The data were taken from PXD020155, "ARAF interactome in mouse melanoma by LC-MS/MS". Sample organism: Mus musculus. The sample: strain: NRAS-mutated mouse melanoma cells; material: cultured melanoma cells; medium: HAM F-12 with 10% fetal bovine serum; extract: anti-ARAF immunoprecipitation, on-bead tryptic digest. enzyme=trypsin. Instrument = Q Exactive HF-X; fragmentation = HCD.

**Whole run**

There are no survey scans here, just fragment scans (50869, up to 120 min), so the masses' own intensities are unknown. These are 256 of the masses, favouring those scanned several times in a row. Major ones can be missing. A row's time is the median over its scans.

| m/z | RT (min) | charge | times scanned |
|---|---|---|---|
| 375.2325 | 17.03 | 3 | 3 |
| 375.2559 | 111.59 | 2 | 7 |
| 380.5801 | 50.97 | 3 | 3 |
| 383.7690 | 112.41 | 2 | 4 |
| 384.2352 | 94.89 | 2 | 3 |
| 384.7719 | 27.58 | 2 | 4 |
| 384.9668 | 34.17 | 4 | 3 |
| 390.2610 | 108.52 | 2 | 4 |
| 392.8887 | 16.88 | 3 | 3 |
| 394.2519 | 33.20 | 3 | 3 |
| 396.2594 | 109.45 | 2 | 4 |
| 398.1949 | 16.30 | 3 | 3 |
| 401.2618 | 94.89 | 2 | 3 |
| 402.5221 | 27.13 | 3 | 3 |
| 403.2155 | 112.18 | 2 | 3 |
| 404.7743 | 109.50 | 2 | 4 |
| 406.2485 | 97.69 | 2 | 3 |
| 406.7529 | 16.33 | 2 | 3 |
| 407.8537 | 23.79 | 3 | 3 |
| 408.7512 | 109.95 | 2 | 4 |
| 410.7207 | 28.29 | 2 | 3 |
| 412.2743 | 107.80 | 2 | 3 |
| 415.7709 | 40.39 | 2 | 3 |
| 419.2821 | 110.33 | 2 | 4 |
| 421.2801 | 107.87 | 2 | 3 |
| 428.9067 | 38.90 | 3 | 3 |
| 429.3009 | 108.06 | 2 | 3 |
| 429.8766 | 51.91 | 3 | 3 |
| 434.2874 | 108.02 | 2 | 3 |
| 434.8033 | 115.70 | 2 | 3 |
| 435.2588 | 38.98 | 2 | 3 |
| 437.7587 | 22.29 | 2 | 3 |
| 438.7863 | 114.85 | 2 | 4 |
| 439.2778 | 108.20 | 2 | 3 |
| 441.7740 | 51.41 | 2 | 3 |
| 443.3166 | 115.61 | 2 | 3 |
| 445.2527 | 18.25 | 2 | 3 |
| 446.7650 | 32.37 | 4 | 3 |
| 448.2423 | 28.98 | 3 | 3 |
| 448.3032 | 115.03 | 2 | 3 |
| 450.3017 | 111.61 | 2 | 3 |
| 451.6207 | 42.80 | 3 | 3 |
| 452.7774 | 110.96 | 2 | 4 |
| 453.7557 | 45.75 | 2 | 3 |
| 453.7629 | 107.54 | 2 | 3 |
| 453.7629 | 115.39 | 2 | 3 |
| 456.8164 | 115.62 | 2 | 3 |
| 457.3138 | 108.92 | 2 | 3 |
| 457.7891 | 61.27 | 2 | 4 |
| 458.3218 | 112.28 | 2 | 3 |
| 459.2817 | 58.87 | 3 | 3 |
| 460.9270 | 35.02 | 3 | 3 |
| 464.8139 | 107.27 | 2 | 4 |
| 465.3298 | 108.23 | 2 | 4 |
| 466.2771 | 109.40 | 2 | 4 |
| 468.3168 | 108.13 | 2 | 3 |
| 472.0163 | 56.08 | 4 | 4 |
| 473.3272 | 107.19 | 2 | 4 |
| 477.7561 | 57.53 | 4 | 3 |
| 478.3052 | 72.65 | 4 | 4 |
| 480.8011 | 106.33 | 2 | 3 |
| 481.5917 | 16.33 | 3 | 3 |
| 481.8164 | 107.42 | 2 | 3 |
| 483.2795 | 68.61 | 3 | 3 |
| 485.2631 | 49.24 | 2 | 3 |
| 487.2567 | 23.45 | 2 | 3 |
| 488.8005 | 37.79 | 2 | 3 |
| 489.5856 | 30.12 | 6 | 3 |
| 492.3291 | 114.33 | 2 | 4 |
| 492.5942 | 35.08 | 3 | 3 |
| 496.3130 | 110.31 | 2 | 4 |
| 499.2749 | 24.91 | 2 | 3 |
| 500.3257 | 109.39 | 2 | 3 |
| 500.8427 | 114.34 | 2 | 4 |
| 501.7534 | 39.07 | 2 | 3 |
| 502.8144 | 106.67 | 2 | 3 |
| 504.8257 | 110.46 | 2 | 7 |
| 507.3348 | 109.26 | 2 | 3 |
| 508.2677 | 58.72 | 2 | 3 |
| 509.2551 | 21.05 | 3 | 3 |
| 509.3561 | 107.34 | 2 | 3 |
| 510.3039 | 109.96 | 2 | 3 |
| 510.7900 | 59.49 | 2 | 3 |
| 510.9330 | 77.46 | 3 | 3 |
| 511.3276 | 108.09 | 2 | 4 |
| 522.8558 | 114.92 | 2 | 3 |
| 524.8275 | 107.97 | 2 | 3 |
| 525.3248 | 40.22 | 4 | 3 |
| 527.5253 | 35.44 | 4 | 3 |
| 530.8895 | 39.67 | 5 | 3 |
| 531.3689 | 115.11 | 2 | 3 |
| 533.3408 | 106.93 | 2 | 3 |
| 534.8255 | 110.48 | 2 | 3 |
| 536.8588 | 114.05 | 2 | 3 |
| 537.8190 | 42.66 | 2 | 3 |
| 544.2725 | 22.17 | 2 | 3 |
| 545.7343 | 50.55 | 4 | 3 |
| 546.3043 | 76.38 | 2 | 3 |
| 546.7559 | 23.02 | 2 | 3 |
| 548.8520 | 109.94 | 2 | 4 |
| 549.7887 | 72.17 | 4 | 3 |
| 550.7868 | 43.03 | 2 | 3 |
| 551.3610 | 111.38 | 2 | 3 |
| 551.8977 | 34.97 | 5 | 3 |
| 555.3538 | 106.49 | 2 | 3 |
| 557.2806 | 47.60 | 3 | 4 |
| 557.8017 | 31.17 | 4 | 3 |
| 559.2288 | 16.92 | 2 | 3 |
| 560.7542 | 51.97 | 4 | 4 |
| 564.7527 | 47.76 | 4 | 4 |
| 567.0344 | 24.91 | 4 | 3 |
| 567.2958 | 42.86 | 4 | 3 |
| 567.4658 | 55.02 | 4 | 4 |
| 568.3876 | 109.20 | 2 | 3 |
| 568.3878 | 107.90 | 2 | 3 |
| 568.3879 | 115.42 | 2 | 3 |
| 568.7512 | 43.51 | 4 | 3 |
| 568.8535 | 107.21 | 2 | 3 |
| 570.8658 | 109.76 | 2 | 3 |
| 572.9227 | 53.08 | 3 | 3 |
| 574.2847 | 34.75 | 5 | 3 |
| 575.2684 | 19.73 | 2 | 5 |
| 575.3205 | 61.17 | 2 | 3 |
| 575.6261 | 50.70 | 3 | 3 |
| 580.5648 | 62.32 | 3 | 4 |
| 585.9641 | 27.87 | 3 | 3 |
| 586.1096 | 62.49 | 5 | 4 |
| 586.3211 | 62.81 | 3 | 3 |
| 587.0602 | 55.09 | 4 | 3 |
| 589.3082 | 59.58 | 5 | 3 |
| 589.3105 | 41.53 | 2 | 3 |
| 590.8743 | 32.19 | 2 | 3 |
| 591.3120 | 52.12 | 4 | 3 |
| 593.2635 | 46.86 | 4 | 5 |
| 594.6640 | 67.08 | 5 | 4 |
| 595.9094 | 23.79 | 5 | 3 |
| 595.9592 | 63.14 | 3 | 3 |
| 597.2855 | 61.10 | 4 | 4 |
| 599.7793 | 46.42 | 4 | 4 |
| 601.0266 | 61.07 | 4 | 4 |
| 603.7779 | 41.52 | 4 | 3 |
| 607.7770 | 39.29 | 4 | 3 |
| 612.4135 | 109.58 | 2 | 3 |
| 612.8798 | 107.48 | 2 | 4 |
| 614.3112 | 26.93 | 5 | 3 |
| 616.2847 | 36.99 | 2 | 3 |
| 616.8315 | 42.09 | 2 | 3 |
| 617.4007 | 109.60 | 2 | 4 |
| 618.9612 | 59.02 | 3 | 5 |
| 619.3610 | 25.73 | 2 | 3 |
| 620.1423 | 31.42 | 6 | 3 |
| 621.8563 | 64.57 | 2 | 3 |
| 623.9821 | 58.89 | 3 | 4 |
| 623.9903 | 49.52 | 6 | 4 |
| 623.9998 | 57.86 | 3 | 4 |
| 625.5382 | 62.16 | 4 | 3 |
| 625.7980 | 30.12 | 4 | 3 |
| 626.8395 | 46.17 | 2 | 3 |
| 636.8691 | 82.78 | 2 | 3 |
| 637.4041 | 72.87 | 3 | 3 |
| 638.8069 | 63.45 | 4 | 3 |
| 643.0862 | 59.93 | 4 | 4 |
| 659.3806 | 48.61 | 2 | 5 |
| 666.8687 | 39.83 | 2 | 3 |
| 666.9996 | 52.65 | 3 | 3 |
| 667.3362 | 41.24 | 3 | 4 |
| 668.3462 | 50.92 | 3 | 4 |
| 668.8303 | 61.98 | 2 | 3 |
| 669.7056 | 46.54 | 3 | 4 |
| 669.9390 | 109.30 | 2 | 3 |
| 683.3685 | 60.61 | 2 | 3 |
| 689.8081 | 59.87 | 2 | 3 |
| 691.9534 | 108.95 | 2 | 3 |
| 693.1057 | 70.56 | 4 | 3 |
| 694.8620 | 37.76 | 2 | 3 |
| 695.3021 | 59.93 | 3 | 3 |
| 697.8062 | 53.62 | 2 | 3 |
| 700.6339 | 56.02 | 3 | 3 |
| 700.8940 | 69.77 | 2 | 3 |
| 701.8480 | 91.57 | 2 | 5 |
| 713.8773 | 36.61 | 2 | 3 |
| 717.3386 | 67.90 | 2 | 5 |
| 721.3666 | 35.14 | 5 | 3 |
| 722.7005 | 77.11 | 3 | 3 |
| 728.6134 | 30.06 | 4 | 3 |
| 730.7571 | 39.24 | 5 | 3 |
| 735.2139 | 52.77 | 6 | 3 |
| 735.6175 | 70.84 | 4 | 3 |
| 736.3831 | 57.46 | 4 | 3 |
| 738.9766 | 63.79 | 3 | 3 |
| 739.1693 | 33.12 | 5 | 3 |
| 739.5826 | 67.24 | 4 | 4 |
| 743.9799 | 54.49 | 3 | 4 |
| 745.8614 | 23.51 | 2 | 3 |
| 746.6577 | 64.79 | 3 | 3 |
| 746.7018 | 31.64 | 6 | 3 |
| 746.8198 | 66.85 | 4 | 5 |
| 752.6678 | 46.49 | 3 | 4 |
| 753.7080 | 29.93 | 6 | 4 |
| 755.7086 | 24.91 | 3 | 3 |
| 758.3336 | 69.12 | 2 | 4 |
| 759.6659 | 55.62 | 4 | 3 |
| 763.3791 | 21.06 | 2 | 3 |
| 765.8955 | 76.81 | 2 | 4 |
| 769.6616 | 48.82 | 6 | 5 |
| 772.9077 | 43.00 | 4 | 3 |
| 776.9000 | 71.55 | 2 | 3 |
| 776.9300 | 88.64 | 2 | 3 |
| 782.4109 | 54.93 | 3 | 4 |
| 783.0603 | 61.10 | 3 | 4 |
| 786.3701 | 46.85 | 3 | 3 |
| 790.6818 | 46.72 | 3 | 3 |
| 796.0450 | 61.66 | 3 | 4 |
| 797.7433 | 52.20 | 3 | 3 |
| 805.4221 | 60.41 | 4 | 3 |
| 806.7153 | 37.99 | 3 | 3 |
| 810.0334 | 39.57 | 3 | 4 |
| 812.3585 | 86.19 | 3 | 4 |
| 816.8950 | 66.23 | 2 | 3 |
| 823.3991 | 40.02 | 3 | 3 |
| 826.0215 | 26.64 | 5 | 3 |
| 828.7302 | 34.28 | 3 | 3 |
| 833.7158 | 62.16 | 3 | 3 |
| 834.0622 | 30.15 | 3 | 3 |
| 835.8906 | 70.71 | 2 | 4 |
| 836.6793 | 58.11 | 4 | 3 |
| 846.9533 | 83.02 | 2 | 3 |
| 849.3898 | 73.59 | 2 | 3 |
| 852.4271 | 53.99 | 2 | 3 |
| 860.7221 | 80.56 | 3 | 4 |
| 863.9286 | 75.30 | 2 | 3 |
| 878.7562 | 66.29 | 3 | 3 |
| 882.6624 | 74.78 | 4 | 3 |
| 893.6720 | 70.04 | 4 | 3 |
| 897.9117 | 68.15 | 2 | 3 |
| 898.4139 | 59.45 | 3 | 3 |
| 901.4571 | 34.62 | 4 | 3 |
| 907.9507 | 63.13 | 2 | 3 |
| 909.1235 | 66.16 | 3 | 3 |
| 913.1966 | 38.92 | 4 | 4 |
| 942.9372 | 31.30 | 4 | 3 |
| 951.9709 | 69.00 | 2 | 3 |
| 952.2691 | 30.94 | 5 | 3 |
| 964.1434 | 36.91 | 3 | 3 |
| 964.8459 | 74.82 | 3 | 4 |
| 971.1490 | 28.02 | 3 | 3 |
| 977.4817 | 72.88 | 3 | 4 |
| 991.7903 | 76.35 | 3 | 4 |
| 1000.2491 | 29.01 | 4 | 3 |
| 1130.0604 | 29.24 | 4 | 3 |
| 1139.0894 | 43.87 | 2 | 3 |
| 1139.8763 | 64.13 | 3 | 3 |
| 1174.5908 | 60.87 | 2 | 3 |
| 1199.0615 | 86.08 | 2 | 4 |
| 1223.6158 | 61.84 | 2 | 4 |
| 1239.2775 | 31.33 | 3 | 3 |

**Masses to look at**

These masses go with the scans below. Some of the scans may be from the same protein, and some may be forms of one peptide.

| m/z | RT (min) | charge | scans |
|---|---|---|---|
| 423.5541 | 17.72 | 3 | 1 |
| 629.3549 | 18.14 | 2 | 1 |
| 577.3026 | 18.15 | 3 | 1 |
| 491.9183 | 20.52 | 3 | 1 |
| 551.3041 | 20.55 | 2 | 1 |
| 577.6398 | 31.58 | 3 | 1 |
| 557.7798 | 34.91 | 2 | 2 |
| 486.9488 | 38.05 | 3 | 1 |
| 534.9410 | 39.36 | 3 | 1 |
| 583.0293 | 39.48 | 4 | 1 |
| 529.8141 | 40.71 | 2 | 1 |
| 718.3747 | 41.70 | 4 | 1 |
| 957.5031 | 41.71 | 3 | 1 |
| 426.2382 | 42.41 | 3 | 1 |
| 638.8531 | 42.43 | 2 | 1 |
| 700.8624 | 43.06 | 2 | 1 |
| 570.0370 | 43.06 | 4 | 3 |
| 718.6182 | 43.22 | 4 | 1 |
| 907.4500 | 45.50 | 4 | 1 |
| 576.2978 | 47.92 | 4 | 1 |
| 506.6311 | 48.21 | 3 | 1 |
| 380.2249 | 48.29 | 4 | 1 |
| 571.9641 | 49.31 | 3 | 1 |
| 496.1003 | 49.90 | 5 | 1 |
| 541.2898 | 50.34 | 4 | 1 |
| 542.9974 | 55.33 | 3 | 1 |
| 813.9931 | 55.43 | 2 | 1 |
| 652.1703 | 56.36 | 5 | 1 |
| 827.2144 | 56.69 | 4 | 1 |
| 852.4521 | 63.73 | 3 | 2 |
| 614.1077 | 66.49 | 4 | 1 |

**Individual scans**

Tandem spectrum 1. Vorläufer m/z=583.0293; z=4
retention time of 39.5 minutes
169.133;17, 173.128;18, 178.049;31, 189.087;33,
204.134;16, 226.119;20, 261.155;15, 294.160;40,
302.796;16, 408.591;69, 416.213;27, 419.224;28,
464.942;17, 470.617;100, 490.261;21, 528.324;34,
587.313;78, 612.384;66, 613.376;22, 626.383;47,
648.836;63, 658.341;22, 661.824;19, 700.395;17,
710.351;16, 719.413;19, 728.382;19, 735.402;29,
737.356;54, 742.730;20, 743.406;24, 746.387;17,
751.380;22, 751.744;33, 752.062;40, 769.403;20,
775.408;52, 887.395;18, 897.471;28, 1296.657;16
What each peak is:
189.087,a2
204.134,y2
416.213,y4
897.471,y18^2+
Best match: SEDGFGTKDVTTPGHSTPVPDGK
Confidence: 0.60
Not ruled out: another sequence or form (0.40)
Source protein: Mediator of RNA polymerase II transcription subunit 13-like (Med13l, Q6JPI3), if the peptide is right

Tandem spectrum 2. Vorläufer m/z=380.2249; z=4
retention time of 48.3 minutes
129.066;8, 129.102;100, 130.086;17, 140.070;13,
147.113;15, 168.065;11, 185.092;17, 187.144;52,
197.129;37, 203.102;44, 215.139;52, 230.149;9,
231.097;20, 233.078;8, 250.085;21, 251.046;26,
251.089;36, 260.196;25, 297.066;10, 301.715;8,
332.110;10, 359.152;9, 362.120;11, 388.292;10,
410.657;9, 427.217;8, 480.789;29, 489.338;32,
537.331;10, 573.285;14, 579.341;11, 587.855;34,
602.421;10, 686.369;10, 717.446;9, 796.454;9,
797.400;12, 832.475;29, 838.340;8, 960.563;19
What each peak is:
129.102,y1-H2O
130.086,y1-NH3
147.113,y1
187.144,int(IT-CO)
197.129,int(IT-H2O)
203.102,a2
215.139,int(IT)
230.149,int(TK)
231.097,b2
260.196,y2
301.715,y5^2+
388.292,y3
427.217,b4-H2O
480.789,y8^2+
489.338,y4
537.331,y9^2+
579.341,y10-NH3^2+
587.855,y10^2+
602.421,y5
717.446,y6
832.475,y7
960.563,y8
Best match: TEITLKDDLTKLK
Confidence: 0.99
Source protein: Filamin A-interacting protein 1-like (Filip1l, Q6P6L0)

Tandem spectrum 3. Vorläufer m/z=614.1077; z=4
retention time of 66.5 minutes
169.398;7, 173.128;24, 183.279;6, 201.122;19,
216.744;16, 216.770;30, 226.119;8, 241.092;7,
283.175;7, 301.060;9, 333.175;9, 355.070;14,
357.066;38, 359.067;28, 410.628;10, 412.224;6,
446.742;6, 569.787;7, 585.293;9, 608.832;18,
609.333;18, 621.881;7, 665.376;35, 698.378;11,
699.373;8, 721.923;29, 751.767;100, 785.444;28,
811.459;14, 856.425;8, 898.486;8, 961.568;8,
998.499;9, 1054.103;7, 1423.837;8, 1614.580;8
What each peak is:
173.128,a2
201.122,b2
333.175,y3
585.293,int(PTRTE)
608.832,y11^2+
609.333,y11^2+ 13C
665.376,y12^2+
698.378,int(PTRTEI)
721.923,y13^2+
751.767,y20^3+
785.444,y21^3+
898.486,b8
Best match: VTPTRTEIIILATRTQNVLGEK
Confidence: 0.90
Source protein: Small ribosomal subunit protein uS3 (Rps3, P62908)

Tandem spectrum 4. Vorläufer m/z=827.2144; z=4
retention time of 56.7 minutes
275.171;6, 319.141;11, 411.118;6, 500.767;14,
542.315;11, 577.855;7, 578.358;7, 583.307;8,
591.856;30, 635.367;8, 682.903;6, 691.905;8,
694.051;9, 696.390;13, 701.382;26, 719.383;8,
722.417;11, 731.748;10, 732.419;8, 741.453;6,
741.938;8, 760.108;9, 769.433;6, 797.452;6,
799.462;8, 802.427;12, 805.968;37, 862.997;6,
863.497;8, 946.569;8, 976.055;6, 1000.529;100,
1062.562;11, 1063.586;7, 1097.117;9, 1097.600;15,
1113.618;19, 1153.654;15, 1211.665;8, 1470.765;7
What each peak is:
275.171,y2
500.767,y9^2+
542.315,b10^2+
583.307,int(PKDEI)
591.856,b11^2+
635.367,b12^2+
682.903,b13-H2O^2+
691.905,b13^2+
694.051,b19^3+
696.390,int(PKDEIL)
701.382,y6
731.748,b20^3+
741.453,b14^2+
769.433,b21^3+
797.452,b15-NH3^2+
802.427,y7
805.968,b15^2+
946.569,b9
976.055,b18^2+
1000.529,y9
1062.562,y19^2+
1097.117,b20^2+
1113.618,y10
1153.654,b21^2+
1470.765,y13
Best match: IGPKKPLPDHVSIVEPKDEILPTTPISEQK
Confidence: 0.99
Source protein: Small ribosomal subunit protein uS3 (Rps3, P62908)

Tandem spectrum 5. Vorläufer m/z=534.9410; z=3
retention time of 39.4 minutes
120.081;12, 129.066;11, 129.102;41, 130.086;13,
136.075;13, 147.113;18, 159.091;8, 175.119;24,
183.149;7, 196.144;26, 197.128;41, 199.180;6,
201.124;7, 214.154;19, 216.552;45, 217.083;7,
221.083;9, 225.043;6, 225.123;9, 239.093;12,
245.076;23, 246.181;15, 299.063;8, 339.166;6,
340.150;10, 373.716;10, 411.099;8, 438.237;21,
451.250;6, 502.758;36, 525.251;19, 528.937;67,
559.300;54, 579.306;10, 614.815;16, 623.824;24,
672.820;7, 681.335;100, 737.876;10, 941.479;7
What each peak is:
175.119,y1
201.124,int(SL)
214.154,a2
217.083,int(DE-CO)
225.123,b2-NH3
245.076,int(DE)
339.166,b3-H2O
340.150,b3-NH3
373.716,y6^2+
438.237,y7^2+
502.758,y8^2+
528.937,parent-H2O^3+
559.300,y9^2+
614.815,y10-H2O^2+
623.824,y10^2+
672.820,y11-NH3^2+
681.335,y11^2+
737.876,y12^2+
Best match: QIDELEETNRSLR
Confidence: 0.99
Source protein: Filamin A-interacting protein 1-like (Filip1l, Q6P6L0)

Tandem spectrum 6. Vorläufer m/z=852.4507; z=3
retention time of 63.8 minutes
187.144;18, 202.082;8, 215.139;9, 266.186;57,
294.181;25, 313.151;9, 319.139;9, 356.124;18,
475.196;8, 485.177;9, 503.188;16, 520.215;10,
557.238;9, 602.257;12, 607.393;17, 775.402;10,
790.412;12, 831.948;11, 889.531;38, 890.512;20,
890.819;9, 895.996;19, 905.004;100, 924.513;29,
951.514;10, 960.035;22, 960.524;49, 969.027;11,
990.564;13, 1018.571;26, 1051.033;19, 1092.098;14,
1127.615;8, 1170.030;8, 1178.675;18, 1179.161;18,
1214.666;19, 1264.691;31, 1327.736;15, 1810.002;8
What each peak is:
202.082,b2
319.139,int(GNF)
356.124,b4-NH3
503.188,b5-NH3
520.215,b5
602.257,b6-NH3
607.393,y5
889.531,y8
895.996,y17-H2O^2+
905.004,y17^2+
960.035,y18-H2O^2+
960.524,y18-NH3^2+
969.027,y18^2+
990.564,y9
1018.571,y19^2+
1092.098,y20^2+
1127.615,y10
1214.666,y11
1327.736,y12
Best match: SNGNFVQPGDLVLSHTPGQPLHIK
Confidence: 0.90
Source protein: Filamin A-interacting protein 1-like (Filip1l, Q6P6L0)

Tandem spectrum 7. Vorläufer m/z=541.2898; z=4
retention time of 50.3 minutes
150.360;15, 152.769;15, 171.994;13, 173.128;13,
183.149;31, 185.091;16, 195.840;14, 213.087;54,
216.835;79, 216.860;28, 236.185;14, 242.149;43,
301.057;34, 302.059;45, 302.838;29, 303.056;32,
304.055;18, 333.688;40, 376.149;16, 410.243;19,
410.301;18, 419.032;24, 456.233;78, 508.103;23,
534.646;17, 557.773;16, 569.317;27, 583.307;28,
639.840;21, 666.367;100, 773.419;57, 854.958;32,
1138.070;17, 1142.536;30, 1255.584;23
What each peak is:
242.149,b2
333.688,y6^2+
376.149,int(PDY)
456.233,y4
569.317,y5
666.367,y6
773.419,y14^2+
854.958,y15^2+
Best match: IQPDYPPERSSLIPISGHR
Confidence: 0.90
Source protein: Histone deacetylase complex subunit SAP130 (Sap130, Q8BIH0)

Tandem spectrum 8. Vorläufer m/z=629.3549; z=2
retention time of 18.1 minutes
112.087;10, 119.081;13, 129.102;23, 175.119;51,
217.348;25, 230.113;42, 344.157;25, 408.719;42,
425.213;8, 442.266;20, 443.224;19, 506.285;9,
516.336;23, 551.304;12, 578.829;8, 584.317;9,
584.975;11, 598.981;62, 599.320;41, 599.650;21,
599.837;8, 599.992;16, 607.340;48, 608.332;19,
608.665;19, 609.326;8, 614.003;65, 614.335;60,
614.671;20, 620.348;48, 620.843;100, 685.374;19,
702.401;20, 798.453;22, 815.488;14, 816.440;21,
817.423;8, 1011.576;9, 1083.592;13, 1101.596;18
What each peak is:
112.087,immonium R-NH3
175.119,y1
230.113,b2
344.157,b3
425.213,b4-H2O
443.224,b4
506.285,y9-NH3^2+
516.336,y4
578.829,y10^2+
620.348,parent-H2O^2+
620.843,parent-NH3^2+
685.374,y6-NH3
702.401,y6
798.453,y7-NH3
815.488,y7
1011.576,y9-NH3
1083.592,b10
Best match: TQNVLGEKGRR
Confidence: 0.99
Source protein: Small ribosomal subunit protein uS3 (Rps3, P62908)

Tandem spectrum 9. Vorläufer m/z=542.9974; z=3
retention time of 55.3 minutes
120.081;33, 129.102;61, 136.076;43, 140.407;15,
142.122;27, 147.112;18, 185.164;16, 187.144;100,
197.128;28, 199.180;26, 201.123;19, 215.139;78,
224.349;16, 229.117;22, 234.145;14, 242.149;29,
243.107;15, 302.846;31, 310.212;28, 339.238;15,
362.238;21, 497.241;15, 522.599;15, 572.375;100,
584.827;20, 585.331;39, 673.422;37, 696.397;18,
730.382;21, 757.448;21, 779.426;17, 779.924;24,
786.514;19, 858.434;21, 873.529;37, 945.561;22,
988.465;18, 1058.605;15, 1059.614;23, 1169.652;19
What each peak is:
129.102,y1-H2O
147.112,y1
187.144,a2
197.128,b2-H2O
201.123,int(SI)
215.139,b2
234.145,y2
242.149,int(LQ)
243.107,int(QN)
310.212,b3-H2O
339.238,int(PIK)
362.238,y3
572.375,y5
585.331,y11-NH3^2+
673.422,y6
757.448,y14^2+
786.514,y7
873.529,y8
1058.605,y10
1169.652,y11-NH3
Best match: ITILQNASITPIKSK
Confidence: 0.99
Source protein: Filamin A-interacting protein 1-like (Filip1l, Q6P6L0)

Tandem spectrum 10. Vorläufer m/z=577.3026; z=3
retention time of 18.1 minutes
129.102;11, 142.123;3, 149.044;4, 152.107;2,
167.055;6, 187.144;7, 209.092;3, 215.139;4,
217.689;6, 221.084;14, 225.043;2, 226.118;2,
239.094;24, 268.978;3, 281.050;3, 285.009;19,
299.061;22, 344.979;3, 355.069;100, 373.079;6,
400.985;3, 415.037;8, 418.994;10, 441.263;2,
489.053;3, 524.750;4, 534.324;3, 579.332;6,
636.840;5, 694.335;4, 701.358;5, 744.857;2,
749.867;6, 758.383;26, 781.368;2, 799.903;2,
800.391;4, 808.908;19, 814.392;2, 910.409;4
What each peak is:
129.102,y1-H2O
187.144,a2
215.139,b2
579.332,y9^2+
636.840,y10^2+
701.358,y11^2+
749.867,y12-NH3^2+
758.383,y12^2+
799.903,y13-H2O^2+
800.391,y13-NH3^2+
808.908,y13^2+
Best match: LTNEDSQNRQLRQK
Confidence: 0.90
Source protein: Filamin A-interacting protein 1-like (Filip1l, Q6P6L0)

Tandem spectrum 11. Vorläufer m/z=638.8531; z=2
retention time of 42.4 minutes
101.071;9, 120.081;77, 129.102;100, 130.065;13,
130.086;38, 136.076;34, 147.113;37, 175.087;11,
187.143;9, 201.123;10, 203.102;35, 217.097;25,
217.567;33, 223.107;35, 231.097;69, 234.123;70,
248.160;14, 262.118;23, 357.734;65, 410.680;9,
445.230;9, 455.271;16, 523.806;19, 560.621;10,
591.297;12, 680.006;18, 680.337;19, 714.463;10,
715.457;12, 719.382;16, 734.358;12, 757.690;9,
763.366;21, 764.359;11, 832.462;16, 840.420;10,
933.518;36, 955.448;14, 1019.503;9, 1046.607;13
Against scan 2, this peptide measures about 241.18 Da lighter. Recurring here: that scan's b2 and y1. Shifted by that mass: that scan's y4 to 248.160 (y2 here), y7 to 591.297 (y5 here), y8 to 719.382 (y6 here).
What each peak is:
129.102,y1-H2O
130.086,y1-NH3
147.113,y1
203.102,a2
231.097,b2
248.160,y2
445.230,b4
523.806,y9^2+
591.297,y5
719.382,y6
933.518,y8
1046.607,y9
Best match: TEITLKDDLTK
Confidence: 0.99
Source protein: Filamin A-interacting protein 1-like (Filip1l, Q6P6L0)

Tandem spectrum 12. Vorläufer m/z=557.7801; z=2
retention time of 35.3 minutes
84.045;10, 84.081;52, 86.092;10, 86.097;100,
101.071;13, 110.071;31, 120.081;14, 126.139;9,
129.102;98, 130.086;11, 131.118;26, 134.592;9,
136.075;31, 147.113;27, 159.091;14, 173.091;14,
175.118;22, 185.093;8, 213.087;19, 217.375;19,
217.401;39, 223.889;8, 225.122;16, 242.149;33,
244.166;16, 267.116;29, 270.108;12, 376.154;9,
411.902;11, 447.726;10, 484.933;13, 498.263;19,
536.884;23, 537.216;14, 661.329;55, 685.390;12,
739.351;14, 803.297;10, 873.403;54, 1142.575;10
What each peak is:
84.045,immonium E-H2O
86.097,immonium L/I
101.071,immonium Q
136.075,immonium Y
175.118,y1
225.122,b2-NH3
242.149,b2
498.263,y4
661.329,y5
873.403,y7
Best match: IQPDYPPER
Confidence: 0.98
Source protein: Histone deacetylase complex subunit SAP130 (Sap130, Q8BIH0)

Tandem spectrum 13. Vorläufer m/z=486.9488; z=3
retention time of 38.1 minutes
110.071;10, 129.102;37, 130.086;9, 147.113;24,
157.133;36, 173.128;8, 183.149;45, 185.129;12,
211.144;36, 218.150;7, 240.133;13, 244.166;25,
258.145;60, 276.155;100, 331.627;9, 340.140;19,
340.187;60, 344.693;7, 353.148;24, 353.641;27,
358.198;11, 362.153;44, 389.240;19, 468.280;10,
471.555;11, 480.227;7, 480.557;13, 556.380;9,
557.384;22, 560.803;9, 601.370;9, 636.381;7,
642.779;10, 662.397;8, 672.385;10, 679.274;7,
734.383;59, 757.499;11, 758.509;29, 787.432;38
What each peak is:
110.071,immonium H
129.102,y1-H2O
130.086,y1-NH3
147.113,y1
244.166,y2
344.693,b6^2+
560.803,y10^2+
672.385,y6
Best match: KPLPDHVSIVEPK
Confidence: 0.90
Source protein: Small ribosomal subunit protein uS3 (Rps3, P62908)

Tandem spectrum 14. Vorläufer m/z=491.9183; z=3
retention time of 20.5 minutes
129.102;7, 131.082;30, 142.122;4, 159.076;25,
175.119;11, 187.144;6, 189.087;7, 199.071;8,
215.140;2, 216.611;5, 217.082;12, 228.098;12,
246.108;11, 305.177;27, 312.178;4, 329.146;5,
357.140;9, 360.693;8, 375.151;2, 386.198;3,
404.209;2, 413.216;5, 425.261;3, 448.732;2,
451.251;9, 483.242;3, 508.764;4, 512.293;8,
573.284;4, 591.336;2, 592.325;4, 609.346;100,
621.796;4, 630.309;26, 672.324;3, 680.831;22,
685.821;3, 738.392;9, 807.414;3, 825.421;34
Against scan 10, this peptide measures about 256.15 Da lighter. The peaks in common include scan 10's b2. Shifted by that mass, divided by the ion's charge: that scan's y9^2+ to 451.251 (y7^2+ here), y10^2+ to 508.764 (y8^2+ here), y11^2+ to 573.284 (y9^2+ here), y12^2+ to 630.309 (y10^2+ here), y13^2+ to 680.831 (y11^2+ here).
What each peak is:
175.119,y1
187.144,a2
215.140,b2
451.251,y7^2+
508.764,y8^2+
573.284,y9^2+
621.796,y10-NH3^2+
630.309,y10^2+
672.324,y11-NH3^2+
680.831,y11^2+
Best match: LTNEDSQNRQLR
Confidence: 0.99
Source protein: Filamin A-interacting protein 1-like (Filip1l, Q6P6L0)
Apparently also in the isolation window: SASEPSLHR/2 at m/z 492.25, with b2 159.076, b3 246.108, y2 312.178, b4 375.151, y3 425.261, y4 512.293, y5 609.346, y6 738.392, y7 825.421

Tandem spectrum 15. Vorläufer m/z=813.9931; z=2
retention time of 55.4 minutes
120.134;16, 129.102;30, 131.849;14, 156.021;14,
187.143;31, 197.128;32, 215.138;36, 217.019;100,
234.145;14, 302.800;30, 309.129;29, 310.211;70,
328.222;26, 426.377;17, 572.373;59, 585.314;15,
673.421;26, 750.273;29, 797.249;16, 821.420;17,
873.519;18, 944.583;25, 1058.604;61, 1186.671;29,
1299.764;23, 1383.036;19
The same neutral mass as scan 9, at another charge and at about the same time. The peaks in common include that scan's b2, y2, y5, y6 and y10.
What each peak is:
129.102,y1-H2O
187.143,a2
197.128,b2-H2O
215.138,b2
234.145,y2
310.211,b3-H2O
328.222,b3
572.373,y5
673.421,y6
944.583,y9
1058.604,y10
1186.671,y11
1299.764,y12
Best match: ITILQNASITPIKSK
Confidence: 0.99
Source protein: Filamin A-interacting protein 1-like (Filip1l, Q6P6L0)

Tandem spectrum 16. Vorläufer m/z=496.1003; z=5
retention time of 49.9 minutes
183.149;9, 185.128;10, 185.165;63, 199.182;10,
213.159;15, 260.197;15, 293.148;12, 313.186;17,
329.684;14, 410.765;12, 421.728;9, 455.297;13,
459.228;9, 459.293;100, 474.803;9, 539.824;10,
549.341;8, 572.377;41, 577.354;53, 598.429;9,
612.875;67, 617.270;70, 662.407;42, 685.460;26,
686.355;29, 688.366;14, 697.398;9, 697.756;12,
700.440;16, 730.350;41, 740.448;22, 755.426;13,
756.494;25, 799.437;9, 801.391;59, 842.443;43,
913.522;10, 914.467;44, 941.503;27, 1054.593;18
What each peak is:
185.165,a2
213.159,b2
260.197,y2
577.354,y11^2+
598.429,y5
612.875,y12^2+
662.407,y13^2+
740.448,y15^2+
799.437,b8
1054.593,b11
Best match: VISSANRAVVGVVAGGGRIDKPILK
Confidence: 0.90
Source protein: Large ribosomal subunit protein uL2 (Rpl8, P62918)
Apparently also in the isolation window: RVCEEIAIIPSKK/3 at m/z 495.95, with y4 459.293, y5 572.377, b5 617.270, y6 685.460, b6 730.350, y7 756.494, b7 801.391

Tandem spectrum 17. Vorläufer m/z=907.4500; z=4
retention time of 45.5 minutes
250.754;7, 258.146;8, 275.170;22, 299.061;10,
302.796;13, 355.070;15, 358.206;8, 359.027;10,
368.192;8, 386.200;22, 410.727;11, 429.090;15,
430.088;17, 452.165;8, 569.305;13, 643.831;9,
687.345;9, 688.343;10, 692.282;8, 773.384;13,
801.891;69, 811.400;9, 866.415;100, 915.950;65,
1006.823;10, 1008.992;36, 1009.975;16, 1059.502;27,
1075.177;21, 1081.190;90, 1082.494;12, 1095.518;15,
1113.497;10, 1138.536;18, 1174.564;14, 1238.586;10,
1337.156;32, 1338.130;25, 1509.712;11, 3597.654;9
What each peak is:
258.146,b3
358.206,a4
368.192,b4-H2O
386.200,b4
569.305,int(PQSGAK)
643.831,y13^2+
687.345,y14^2+
773.384,y16^2+
801.891,y17^2+
866.415,y18^2+
915.950,y19^2+
1008.992,y20^2+
1059.502,y21^2+
1081.190,y33^3+
1138.536,y23^2+
1337.156,y27^2+
Best match: GSLQPQSGAKPTQASATWVEGTASTRPPSSSTGPGSR
Confidence: 0.90
Source protein: Zinc finger protein 219 (Znf219, Q6IQX8)

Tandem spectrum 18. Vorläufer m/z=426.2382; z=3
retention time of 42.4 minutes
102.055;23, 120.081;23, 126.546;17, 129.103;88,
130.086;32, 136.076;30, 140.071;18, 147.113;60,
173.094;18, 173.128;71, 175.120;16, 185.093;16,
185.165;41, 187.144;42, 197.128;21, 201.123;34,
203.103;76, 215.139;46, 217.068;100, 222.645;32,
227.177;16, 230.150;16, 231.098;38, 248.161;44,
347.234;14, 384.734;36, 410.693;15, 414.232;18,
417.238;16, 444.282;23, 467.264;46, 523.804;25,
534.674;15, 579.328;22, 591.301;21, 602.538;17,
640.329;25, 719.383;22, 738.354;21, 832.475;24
Same neutral mass as scan 11, at another charge and at about the same time. Shared peaks include that scan's b2, y1, y2, y5, y6 and y9^2+.
What each peak is:
102.055,immonium E
129.103,y1-H2O
130.086,y1-NH3
147.113,y1
203.103,a2
230.150,y2-H2O
231.098,b2
248.161,y2
467.264,y8^2+
523.804,y9^2+
579.328,y10-H2O^2+
591.301,y5
719.383,y6
832.475,y7
Best match: TEITLKDDLTK
Confidence: 0.99
Source protein: Filamin A-interacting protein 1-like (Filip1l, Q6P6L0)

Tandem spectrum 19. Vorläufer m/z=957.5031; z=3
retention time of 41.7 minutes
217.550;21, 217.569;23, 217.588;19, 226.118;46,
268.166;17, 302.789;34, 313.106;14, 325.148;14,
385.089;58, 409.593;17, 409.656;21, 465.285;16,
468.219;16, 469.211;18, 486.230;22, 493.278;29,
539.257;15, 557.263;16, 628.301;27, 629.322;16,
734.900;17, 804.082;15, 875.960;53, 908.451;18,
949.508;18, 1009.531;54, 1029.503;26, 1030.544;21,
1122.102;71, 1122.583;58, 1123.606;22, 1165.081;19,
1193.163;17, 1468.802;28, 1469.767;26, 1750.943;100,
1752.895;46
What each peak is:
226.118,int(PQ)
268.166,int(PAV)
468.219,b5-H2O
469.211,b5-NH3
486.230,b5
493.278,int(PQPAV)
539.257,b6-H2O
557.263,b6
628.301,b7
734.900,y13^2+
875.960,y16^2+
1009.531,y19^2+
1122.102,y21^2+
1468.802,y13
1750.943,y16
Best match: ASQQAAAPQPAVPGQPQQGSFVAHKEIK
Confidence: 0.60
Not ruled out: another sequence or form (0.40)
Source protein: Zinc finger CCCH domain-containing protein 18 (Zc3h18, Q0P678), if the peptide is right

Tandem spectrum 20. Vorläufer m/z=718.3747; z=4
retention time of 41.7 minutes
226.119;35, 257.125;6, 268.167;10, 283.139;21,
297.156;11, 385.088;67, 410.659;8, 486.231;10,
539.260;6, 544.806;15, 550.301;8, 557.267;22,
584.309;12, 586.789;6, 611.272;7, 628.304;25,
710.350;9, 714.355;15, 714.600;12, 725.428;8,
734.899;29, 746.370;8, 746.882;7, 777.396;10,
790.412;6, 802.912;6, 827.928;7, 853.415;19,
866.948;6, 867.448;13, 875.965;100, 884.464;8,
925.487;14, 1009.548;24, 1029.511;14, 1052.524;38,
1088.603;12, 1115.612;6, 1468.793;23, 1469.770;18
What each peak is:
226.119,int(PQ)
257.125,int(QQ)
268.167,int(PAV)
283.139,int(PGQ)
297.156,int(APQ)
486.231,b5
539.260,b6-H2O
550.301,int(PAVPGQ)
557.267,b6
584.309,y16^3+
611.272,b7-NH3
628.304,b7
725.428,y6
734.899,y13^2+
790.412,y14-NH3^2+
853.415,b9
866.948,y16-H2O^2+
867.448,y16-NH3^2+
875.965,y16^2+
925.487,y17^2+
1009.548,y19^2+
1115.612,y10
1468.793,y13
Best match: ASQQAAAPQPAVPGQPQQGSFVAHKEIK
Confidence: 0.90
Source protein: Zinc finger CCCH domain-containing protein 18 (Zc3h18, Q0P678)

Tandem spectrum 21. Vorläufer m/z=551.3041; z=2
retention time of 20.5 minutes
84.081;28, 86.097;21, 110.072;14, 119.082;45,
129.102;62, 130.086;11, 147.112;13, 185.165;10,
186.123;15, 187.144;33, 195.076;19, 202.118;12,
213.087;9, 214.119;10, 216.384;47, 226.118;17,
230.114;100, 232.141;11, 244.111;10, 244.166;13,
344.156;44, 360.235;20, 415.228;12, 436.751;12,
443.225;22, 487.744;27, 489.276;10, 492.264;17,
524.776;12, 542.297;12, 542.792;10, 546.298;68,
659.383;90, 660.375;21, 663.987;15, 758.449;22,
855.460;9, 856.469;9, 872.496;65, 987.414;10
Against scan 8, the neutral mass is about 156.10 Da lighter. Shared peaks include that scan's b2, b3 and b4. Shifted by that mass: that scan's y4 to 360.235 (y3 here), y6 to 546.298 (y5 here), y7 to 659.383 (y6 here).
What each peak is:
84.081,immonium K-NH3
86.097,immonium L/I
186.123,int(KG)
202.118,a2
213.087,b2-NH3
214.119,int(NV)
230.114,b2
232.141,y2
344.156,b3
360.235,y3
415.228,a4
436.751,y8^2+
443.225,b4
489.276,y4
492.264,y9-NH3^2+
542.297,parent-H2O^2+
542.792,parent-NH3^2+
546.298,y5
659.383,y6
758.449,y7
855.460,y8-NH3
856.469,y8-NH3 13C
872.496,y8
Best match: TQNVLGEKGR
Confidence: 0.99
Source protein: Small ribosomal subunit protein uS3 (Rps3, P62908)

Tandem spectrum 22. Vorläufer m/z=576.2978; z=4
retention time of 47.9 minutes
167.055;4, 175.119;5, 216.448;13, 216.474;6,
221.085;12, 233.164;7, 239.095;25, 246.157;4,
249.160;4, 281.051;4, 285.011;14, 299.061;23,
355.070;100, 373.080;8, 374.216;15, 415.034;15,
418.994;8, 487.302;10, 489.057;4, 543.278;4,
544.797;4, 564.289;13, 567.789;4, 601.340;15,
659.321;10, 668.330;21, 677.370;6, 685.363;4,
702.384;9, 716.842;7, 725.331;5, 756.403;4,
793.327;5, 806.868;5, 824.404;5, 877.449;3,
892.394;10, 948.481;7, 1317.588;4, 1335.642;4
What each peak is:
175.119,y1
246.157,y2
374.216,y3
487.302,y4
543.278,b10^2+
601.340,y5
659.321,b12-H2O^2+
668.330,b12^2+
685.363,y6-NH3
702.384,y6
716.842,b13^2+
756.403,y7-NH3
877.449,b8
948.481,b9
1335.642,b12
Best match: LNDHLANVAHYSPPATNLQAR
Confidence: 0.99
Source protein: 2-oxoadipate dehydrogenase complex component E1 (Dhtkd1, A2ATU0)

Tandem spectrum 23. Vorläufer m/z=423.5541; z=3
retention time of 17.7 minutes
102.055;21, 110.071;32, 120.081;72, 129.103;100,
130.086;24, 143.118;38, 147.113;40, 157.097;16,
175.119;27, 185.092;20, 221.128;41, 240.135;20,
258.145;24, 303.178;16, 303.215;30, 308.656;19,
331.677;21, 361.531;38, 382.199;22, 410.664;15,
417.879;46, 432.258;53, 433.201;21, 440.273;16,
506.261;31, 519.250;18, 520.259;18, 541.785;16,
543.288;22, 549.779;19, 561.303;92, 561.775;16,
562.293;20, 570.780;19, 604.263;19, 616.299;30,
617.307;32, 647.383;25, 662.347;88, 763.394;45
What each peak is:
102.055,immonium E
120.081,immonium F
129.103,y1-H2O
130.086,y1-NH3
147.113,y1
240.135,b2-H2O
258.145,b2
303.215,y2
331.677,y5^2+
382.199,y6^2+
417.879,parent-NH3^3+
432.258,y3
506.261,b4
543.288,y4-H2O
561.303,y4
561.775,b9^2+
570.780,y9^2+
662.347,y5
763.394,y6
Best match: KETFTTEERK
Confidence: 0.99
Source protein: 2-oxoadipate dehydrogenase complex component E1 (Dhtkd1, A2ATU0)

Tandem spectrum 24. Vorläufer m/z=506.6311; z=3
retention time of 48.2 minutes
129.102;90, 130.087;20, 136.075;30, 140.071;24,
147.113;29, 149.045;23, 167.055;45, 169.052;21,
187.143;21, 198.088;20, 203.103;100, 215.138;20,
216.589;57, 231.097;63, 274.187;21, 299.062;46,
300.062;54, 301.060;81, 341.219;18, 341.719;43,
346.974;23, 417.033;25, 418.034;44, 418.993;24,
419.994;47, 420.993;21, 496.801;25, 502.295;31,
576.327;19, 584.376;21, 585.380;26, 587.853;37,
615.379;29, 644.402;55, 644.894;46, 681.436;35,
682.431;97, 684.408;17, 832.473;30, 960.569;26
The same neutral mass as scan 2, at another charge and at about the same time. Recurring here: that scan's b2, y1, y7, y8 and y10^2+.
What each peak is:
129.102,y1-H2O
130.087,y1-NH3
147.113,y1
203.103,a2
231.097,b2
587.853,y10^2+
644.402,y11^2+
832.473,y7
960.569,y8
Best match: TEITLKDDLTKLK
Confidence: 0.90
Source protein: Filamin A-interacting protein 1-like (Filip1l, Q6P6L0)

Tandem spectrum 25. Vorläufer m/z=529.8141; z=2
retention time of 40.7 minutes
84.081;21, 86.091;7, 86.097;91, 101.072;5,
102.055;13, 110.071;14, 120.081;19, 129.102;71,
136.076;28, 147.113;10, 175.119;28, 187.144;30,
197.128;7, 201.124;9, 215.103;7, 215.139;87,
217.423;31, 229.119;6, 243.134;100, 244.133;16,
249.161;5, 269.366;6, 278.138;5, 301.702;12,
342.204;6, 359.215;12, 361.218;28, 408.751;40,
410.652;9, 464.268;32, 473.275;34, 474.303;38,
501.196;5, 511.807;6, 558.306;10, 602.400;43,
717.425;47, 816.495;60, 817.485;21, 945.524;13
What each peak is:
84.081,immonium K-NH3
86.097,immonium L/I
102.055,immonium E
175.119,y1
201.124,int(LS)
215.103,int(VD)
215.139,a2
229.119,int(EV)
243.134,b2
301.702,y5^2+
342.204,b3
359.215,y6^2+
361.218,y3
408.751,y7^2+
464.268,y8-H2O^2+
473.275,y8^2+
474.303,y4
602.400,y5
717.425,y6
816.495,y7
945.524,y8
Best match: LEVDKLSVR
Confidence: 0.99
Source protein: Filamin A-interacting protein 1-like (Filip1l, Q6P6L0)

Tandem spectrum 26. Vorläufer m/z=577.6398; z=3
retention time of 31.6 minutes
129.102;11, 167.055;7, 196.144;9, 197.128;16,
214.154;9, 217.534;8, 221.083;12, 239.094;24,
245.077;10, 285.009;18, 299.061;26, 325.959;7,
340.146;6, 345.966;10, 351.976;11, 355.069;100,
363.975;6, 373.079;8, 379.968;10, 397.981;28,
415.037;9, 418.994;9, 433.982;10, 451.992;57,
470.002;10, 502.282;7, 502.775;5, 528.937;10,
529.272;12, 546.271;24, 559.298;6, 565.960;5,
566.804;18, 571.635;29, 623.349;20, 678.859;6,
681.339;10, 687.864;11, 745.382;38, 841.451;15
Compared with scan 5, this peptide measures about 128.10 Da heavier. Shifted by that mass, divided by the ion's charge: that scan's y7^2+ to 502.282 (y8^2+ here), y8^2+ to 566.804 (y9^2+ here), y9^2+ to 623.349 (y10^2+ here), y10^2+ to 687.864 (y11^2+ here), y11^2+ to 745.382 (y12^2+ here).
What each peak is:
129.102,y1-H2O
214.154,a2
340.146,b3-NH3
502.282,y8^2+
566.804,y9^2+
571.635,parent-H2O^3+
623.349,y10^2+
678.859,y11-H2O^2+
687.864,y11^2+
745.382,y12^2+
Best match: QIDELEETNRSLRK
Confidence: 0.90
Source protein: Filamin A-interacting protein 1-like (Filip1l, Q6P6L0)

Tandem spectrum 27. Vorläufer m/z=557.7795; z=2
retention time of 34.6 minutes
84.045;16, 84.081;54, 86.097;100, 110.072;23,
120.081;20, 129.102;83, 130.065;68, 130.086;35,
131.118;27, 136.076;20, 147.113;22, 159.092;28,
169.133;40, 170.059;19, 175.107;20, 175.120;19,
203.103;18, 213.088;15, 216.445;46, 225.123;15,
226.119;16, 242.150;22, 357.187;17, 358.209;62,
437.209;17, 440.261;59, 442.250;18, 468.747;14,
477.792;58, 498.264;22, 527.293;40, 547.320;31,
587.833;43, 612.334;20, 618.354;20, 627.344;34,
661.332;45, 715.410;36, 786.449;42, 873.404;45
The same precursor as scan 12. The peaks in common include scan 12's b2, y1, y4, y5 and y7.
What each peak is:
84.045,immonium E-H2O
86.097,immonium L/I
136.076,immonium Y
175.120,y1
225.123,b2-NH3
242.150,b2
437.209,y7^2+
498.264,y4
661.332,y5
873.404,y7
Best match: IQPDYPPER
Confidence: 0.99
Source protein: Histone deacetylase complex subunit SAP130 (Sap130, Q8BIH0)

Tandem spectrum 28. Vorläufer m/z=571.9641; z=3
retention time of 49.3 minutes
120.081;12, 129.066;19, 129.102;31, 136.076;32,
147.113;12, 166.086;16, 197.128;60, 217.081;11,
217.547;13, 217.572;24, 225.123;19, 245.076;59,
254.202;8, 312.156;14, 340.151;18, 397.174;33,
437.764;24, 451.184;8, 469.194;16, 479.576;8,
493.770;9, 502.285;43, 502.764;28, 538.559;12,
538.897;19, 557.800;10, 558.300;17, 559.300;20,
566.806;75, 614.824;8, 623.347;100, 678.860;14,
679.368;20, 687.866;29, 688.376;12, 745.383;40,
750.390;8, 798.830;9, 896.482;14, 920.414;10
Relative to scan 26, this peptide measures about 17.03 Da lighter. Recurring here: scan 26's y8^2+, y9^2+, y10^2+, y11^2+ and y12^2+.
What each peak is:
129.102,y1-H2O
147.113,y1
197.128,a2
217.081,int(DE-CO)
225.123,b2
245.076,int(DE)
312.156,a3
340.151,b3
437.764,y7^2+
451.184,b4-H2O
469.194,b4
493.770,y8-NH3^2+
502.285,y8^2+
557.800,y9-H2O^2+
558.300,y9-NH3^2+
566.806,y9^2+
623.347,y10^2+
678.860,y11-H2O^2+
687.866,y11^2+
745.383,y12^2+
Best match: [Gln->pyro-Glu]-QIDELEETNRSLRK
Confidence: 0.99
Source protein: Filamin A-interacting protein 1-like (Filip1l, Q6P6L0)

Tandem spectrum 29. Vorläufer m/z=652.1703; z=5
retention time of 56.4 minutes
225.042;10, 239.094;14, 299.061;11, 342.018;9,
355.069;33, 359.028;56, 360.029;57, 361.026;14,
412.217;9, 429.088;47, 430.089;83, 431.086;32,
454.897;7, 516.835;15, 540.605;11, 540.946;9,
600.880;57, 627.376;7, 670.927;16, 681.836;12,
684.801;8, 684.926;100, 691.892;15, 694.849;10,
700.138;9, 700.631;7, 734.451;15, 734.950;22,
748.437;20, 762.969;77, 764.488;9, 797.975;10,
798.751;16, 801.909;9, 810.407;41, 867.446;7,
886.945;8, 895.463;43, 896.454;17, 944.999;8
What each peak is:
412.217,y7-H2O^2+
454.897,y11^3+
516.835,b9^2+
540.605,y14^3+
600.880,b11^2+
681.836,y11^2+
684.926,b13^2+
734.451,b14^2+
734.950,b14^2+ 13C
762.969,b15^2+
801.909,y14-NH3^2+
810.407,y14^2+
886.945,y16-NH3^2+
895.463,y16^2+
944.999,y17^2+
Best match: LRLVSRPPLPAPAVGIGTVHQQQHEDILSK
Confidence: 0.60
Not ruled out: another sequence or form (0.40)
Source protein: 2-oxoadipate dehydrogenase complex component E1 (Dhtkd1, A2ATU0), if the peptide is right

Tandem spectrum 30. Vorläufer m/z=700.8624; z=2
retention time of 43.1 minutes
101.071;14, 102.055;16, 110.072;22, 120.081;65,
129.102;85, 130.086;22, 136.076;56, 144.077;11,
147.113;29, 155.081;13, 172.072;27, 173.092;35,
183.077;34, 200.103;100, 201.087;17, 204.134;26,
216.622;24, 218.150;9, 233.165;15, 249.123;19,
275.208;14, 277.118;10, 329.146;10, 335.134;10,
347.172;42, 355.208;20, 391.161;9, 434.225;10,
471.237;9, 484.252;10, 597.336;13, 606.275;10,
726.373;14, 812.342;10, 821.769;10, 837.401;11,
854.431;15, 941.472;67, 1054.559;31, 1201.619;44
What each peak is:
101.071,immonium Q
102.055,immonium E
110.072,immonium H
120.081,immonium F
129.102,y1-H2O
130.086,y1-NH3
147.113,y1
183.077,b2-NH3
200.103,b2
218.150,y2
347.172,b3
355.208,y3
471.237,y8^2+
484.252,y4
597.336,y5
726.373,y6
837.401,y7-NH3
854.431,y7
941.472,y8
1054.559,y9
1201.619,y10
Best match: AQFLSQELEHAK
Confidence: 0.99
Source protein: Filamin A-interacting protein 1-like (Filip1l, Q6P6L0)

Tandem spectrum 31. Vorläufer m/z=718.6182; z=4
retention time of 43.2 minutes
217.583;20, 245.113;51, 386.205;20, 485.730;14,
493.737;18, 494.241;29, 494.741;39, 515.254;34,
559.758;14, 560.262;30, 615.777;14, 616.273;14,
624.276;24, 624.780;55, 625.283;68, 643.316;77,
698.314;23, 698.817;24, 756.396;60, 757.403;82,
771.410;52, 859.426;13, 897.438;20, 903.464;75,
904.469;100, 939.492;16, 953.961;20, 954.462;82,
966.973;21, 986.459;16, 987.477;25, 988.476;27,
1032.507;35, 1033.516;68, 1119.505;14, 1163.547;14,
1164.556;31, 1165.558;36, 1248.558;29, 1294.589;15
What each peak is:
386.205,y8^2+
515.254,y5-NH3
771.410,y8
939.492,y10
966.973,b20^2+
Best match: GRSLGSLTSLHPNPGEGSGQPAPAAGTQAR
Confidence: 0.60
Not ruled out: another sequence or form (0.40)
Source protein: Zinc finger protein 219 (Znf219, Q6IQX8), if the peptide is right

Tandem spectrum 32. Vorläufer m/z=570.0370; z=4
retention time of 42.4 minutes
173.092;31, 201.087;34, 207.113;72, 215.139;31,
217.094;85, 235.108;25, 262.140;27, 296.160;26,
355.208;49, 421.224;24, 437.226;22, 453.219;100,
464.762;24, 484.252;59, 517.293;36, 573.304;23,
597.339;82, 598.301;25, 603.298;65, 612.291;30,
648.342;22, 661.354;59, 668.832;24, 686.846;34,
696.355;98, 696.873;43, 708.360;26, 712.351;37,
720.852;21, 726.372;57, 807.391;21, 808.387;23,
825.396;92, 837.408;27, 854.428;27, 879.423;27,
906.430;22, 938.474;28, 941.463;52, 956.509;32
Relative to scan 30, this peptide measures about 876.41 Da heavier. Recurring here: scan 30's y3, y4, y5, y6, y7 and y8.
What each peak is:
207.113,a2
217.094,b2-H2O
235.108,b2
355.208,y3
484.252,y4
597.339,y5
603.298,b10-H2O^2+
612.291,b10^2+
668.832,b11^2+
708.360,y6-H2O
712.351,b12^2+
726.372,y6
837.408,y7-NH3
854.428,y7
941.463,y8
Best match: YANERDKAQFLSQELEHAK
Confidence: 0.90
Source protein: Filamin A-interacting protein 1-like (Filip1l, Q6P6L0)

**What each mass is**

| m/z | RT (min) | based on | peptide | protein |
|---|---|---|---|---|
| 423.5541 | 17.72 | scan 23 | KETFTTEERK | Dhtkd1 |
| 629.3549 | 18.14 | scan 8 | TQNVLGEKGRR | Rps3 |
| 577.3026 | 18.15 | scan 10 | LTNEDSQNRQLRQK | Filip1l |
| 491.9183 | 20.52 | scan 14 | LTNEDSQNRQLR | Filip1l |
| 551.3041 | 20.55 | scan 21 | TQNVLGEKGR | Rps3 |
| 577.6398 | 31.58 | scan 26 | QIDELEETNRSLRK | Filip1l |
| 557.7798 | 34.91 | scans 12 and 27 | IQPDYPPER | Sap130 |
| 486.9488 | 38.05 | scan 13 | KPLPDHVSIVEPK | Rps3 |
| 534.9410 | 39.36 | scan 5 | QIDELEETNRSLR | Filip1l |
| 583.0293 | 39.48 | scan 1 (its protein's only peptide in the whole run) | SEDGFGTKDVTTPGHSTPVPDGK (uncertain) | Med13l, if the peptide is right (rests on one peptide) |
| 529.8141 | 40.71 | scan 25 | LEVDKLSVR | Filip1l |
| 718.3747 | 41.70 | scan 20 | ASQQAAAPQPAVPGQPQQGSFVAHKEIK | Zc3h18 |
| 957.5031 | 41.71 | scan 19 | ASQQAAAPQPAVPGQPQQGSFVAHKEIK (uncertain) | Zc3h18, if the peptide is right |
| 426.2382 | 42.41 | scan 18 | TEITLKDDLTK | Filip1l |
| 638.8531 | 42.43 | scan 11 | TEITLKDDLTK | Filip1l |
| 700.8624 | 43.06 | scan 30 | AQFLSQELEHAK | Filip1l |
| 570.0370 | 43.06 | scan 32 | YANERDKAQFLSQELEHAK | Filip1l |
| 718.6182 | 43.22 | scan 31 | GRSLGSLTSLHPNPGEGSGQPAPAAGTQAR (uncertain) | Znf219, if the peptide is right |
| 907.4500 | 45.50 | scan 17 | GSLQPQSGAKPTQASATWVEGTASTRPPSSSTGPGSR | Znf219 |
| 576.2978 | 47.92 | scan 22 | LNDHLANVAHYSPPATNLQAR | Dhtkd1 |
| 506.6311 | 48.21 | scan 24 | TEITLKDDLTKLK | Filip1l |
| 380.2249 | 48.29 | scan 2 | TEITLKDDLTKLK | Filip1l |
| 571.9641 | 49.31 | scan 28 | [Gln->pyro-Glu]-QIDELEETNRSLRK | Filip1l |
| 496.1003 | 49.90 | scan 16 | VISSANRAVVGVVAGGGRIDKPILK | Rpl8 |
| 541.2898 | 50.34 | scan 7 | IQPDYPPERSSLIPISGHR | Sap130 |
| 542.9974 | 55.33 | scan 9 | ITILQNASITPIKSK | Filip1l |
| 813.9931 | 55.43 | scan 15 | ITILQNASITPIKSK | Filip1l |
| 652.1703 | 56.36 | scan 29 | LRLVSRPPLPAPAVGIGTVHQQQHEDILSK (uncertain) | Dhtkd1, if the peptide is right |
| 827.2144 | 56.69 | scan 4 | IGPKKPLPDHVSIVEPKDEILPTTPISEQK | Rps3 |
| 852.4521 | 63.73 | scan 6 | SNGNFVQPGDLVLSHTPGQPLHIK | Filip1l |
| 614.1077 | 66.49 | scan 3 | VTPTRTEIIILATRTQNVLGEK | Rps3 |

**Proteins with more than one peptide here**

- Scans 2, 5, 6, 9, 10, 11, 14, 15, 18, 24, 25, 26, 28, 30 and 32: 11 peptides of Filamin A-interacting protein 1-like (Filip1l, Q6P6L0). These scans cover residues 311-324, 331-344, 413-421, 480-492, 661-679, 880-903 and 944-958 of its 1131 residues.
- Scans 3, 4, 8, 13 and 21: 5 peptides of Small ribosomal subunit protein uS3 (Rps3, P62908). These scans cover residues 41-65 and 198-227 of its 243 residues.
- Scans 7, 12 and 27: 2 peptides of Histone deacetylase complex subunit SAP130 (Sap130, Q8BIH0). These scans cover residues 419-437 of its 1057 residues.
- Scans 22 and 23: 2 peptides of 2-oxoadipate dehydrogenase complex component E1 (Dhtkd1, A2ATU0). These scans cover residues 156-165 and 489-509 of its 921 residues. Scan 29 may belong here too.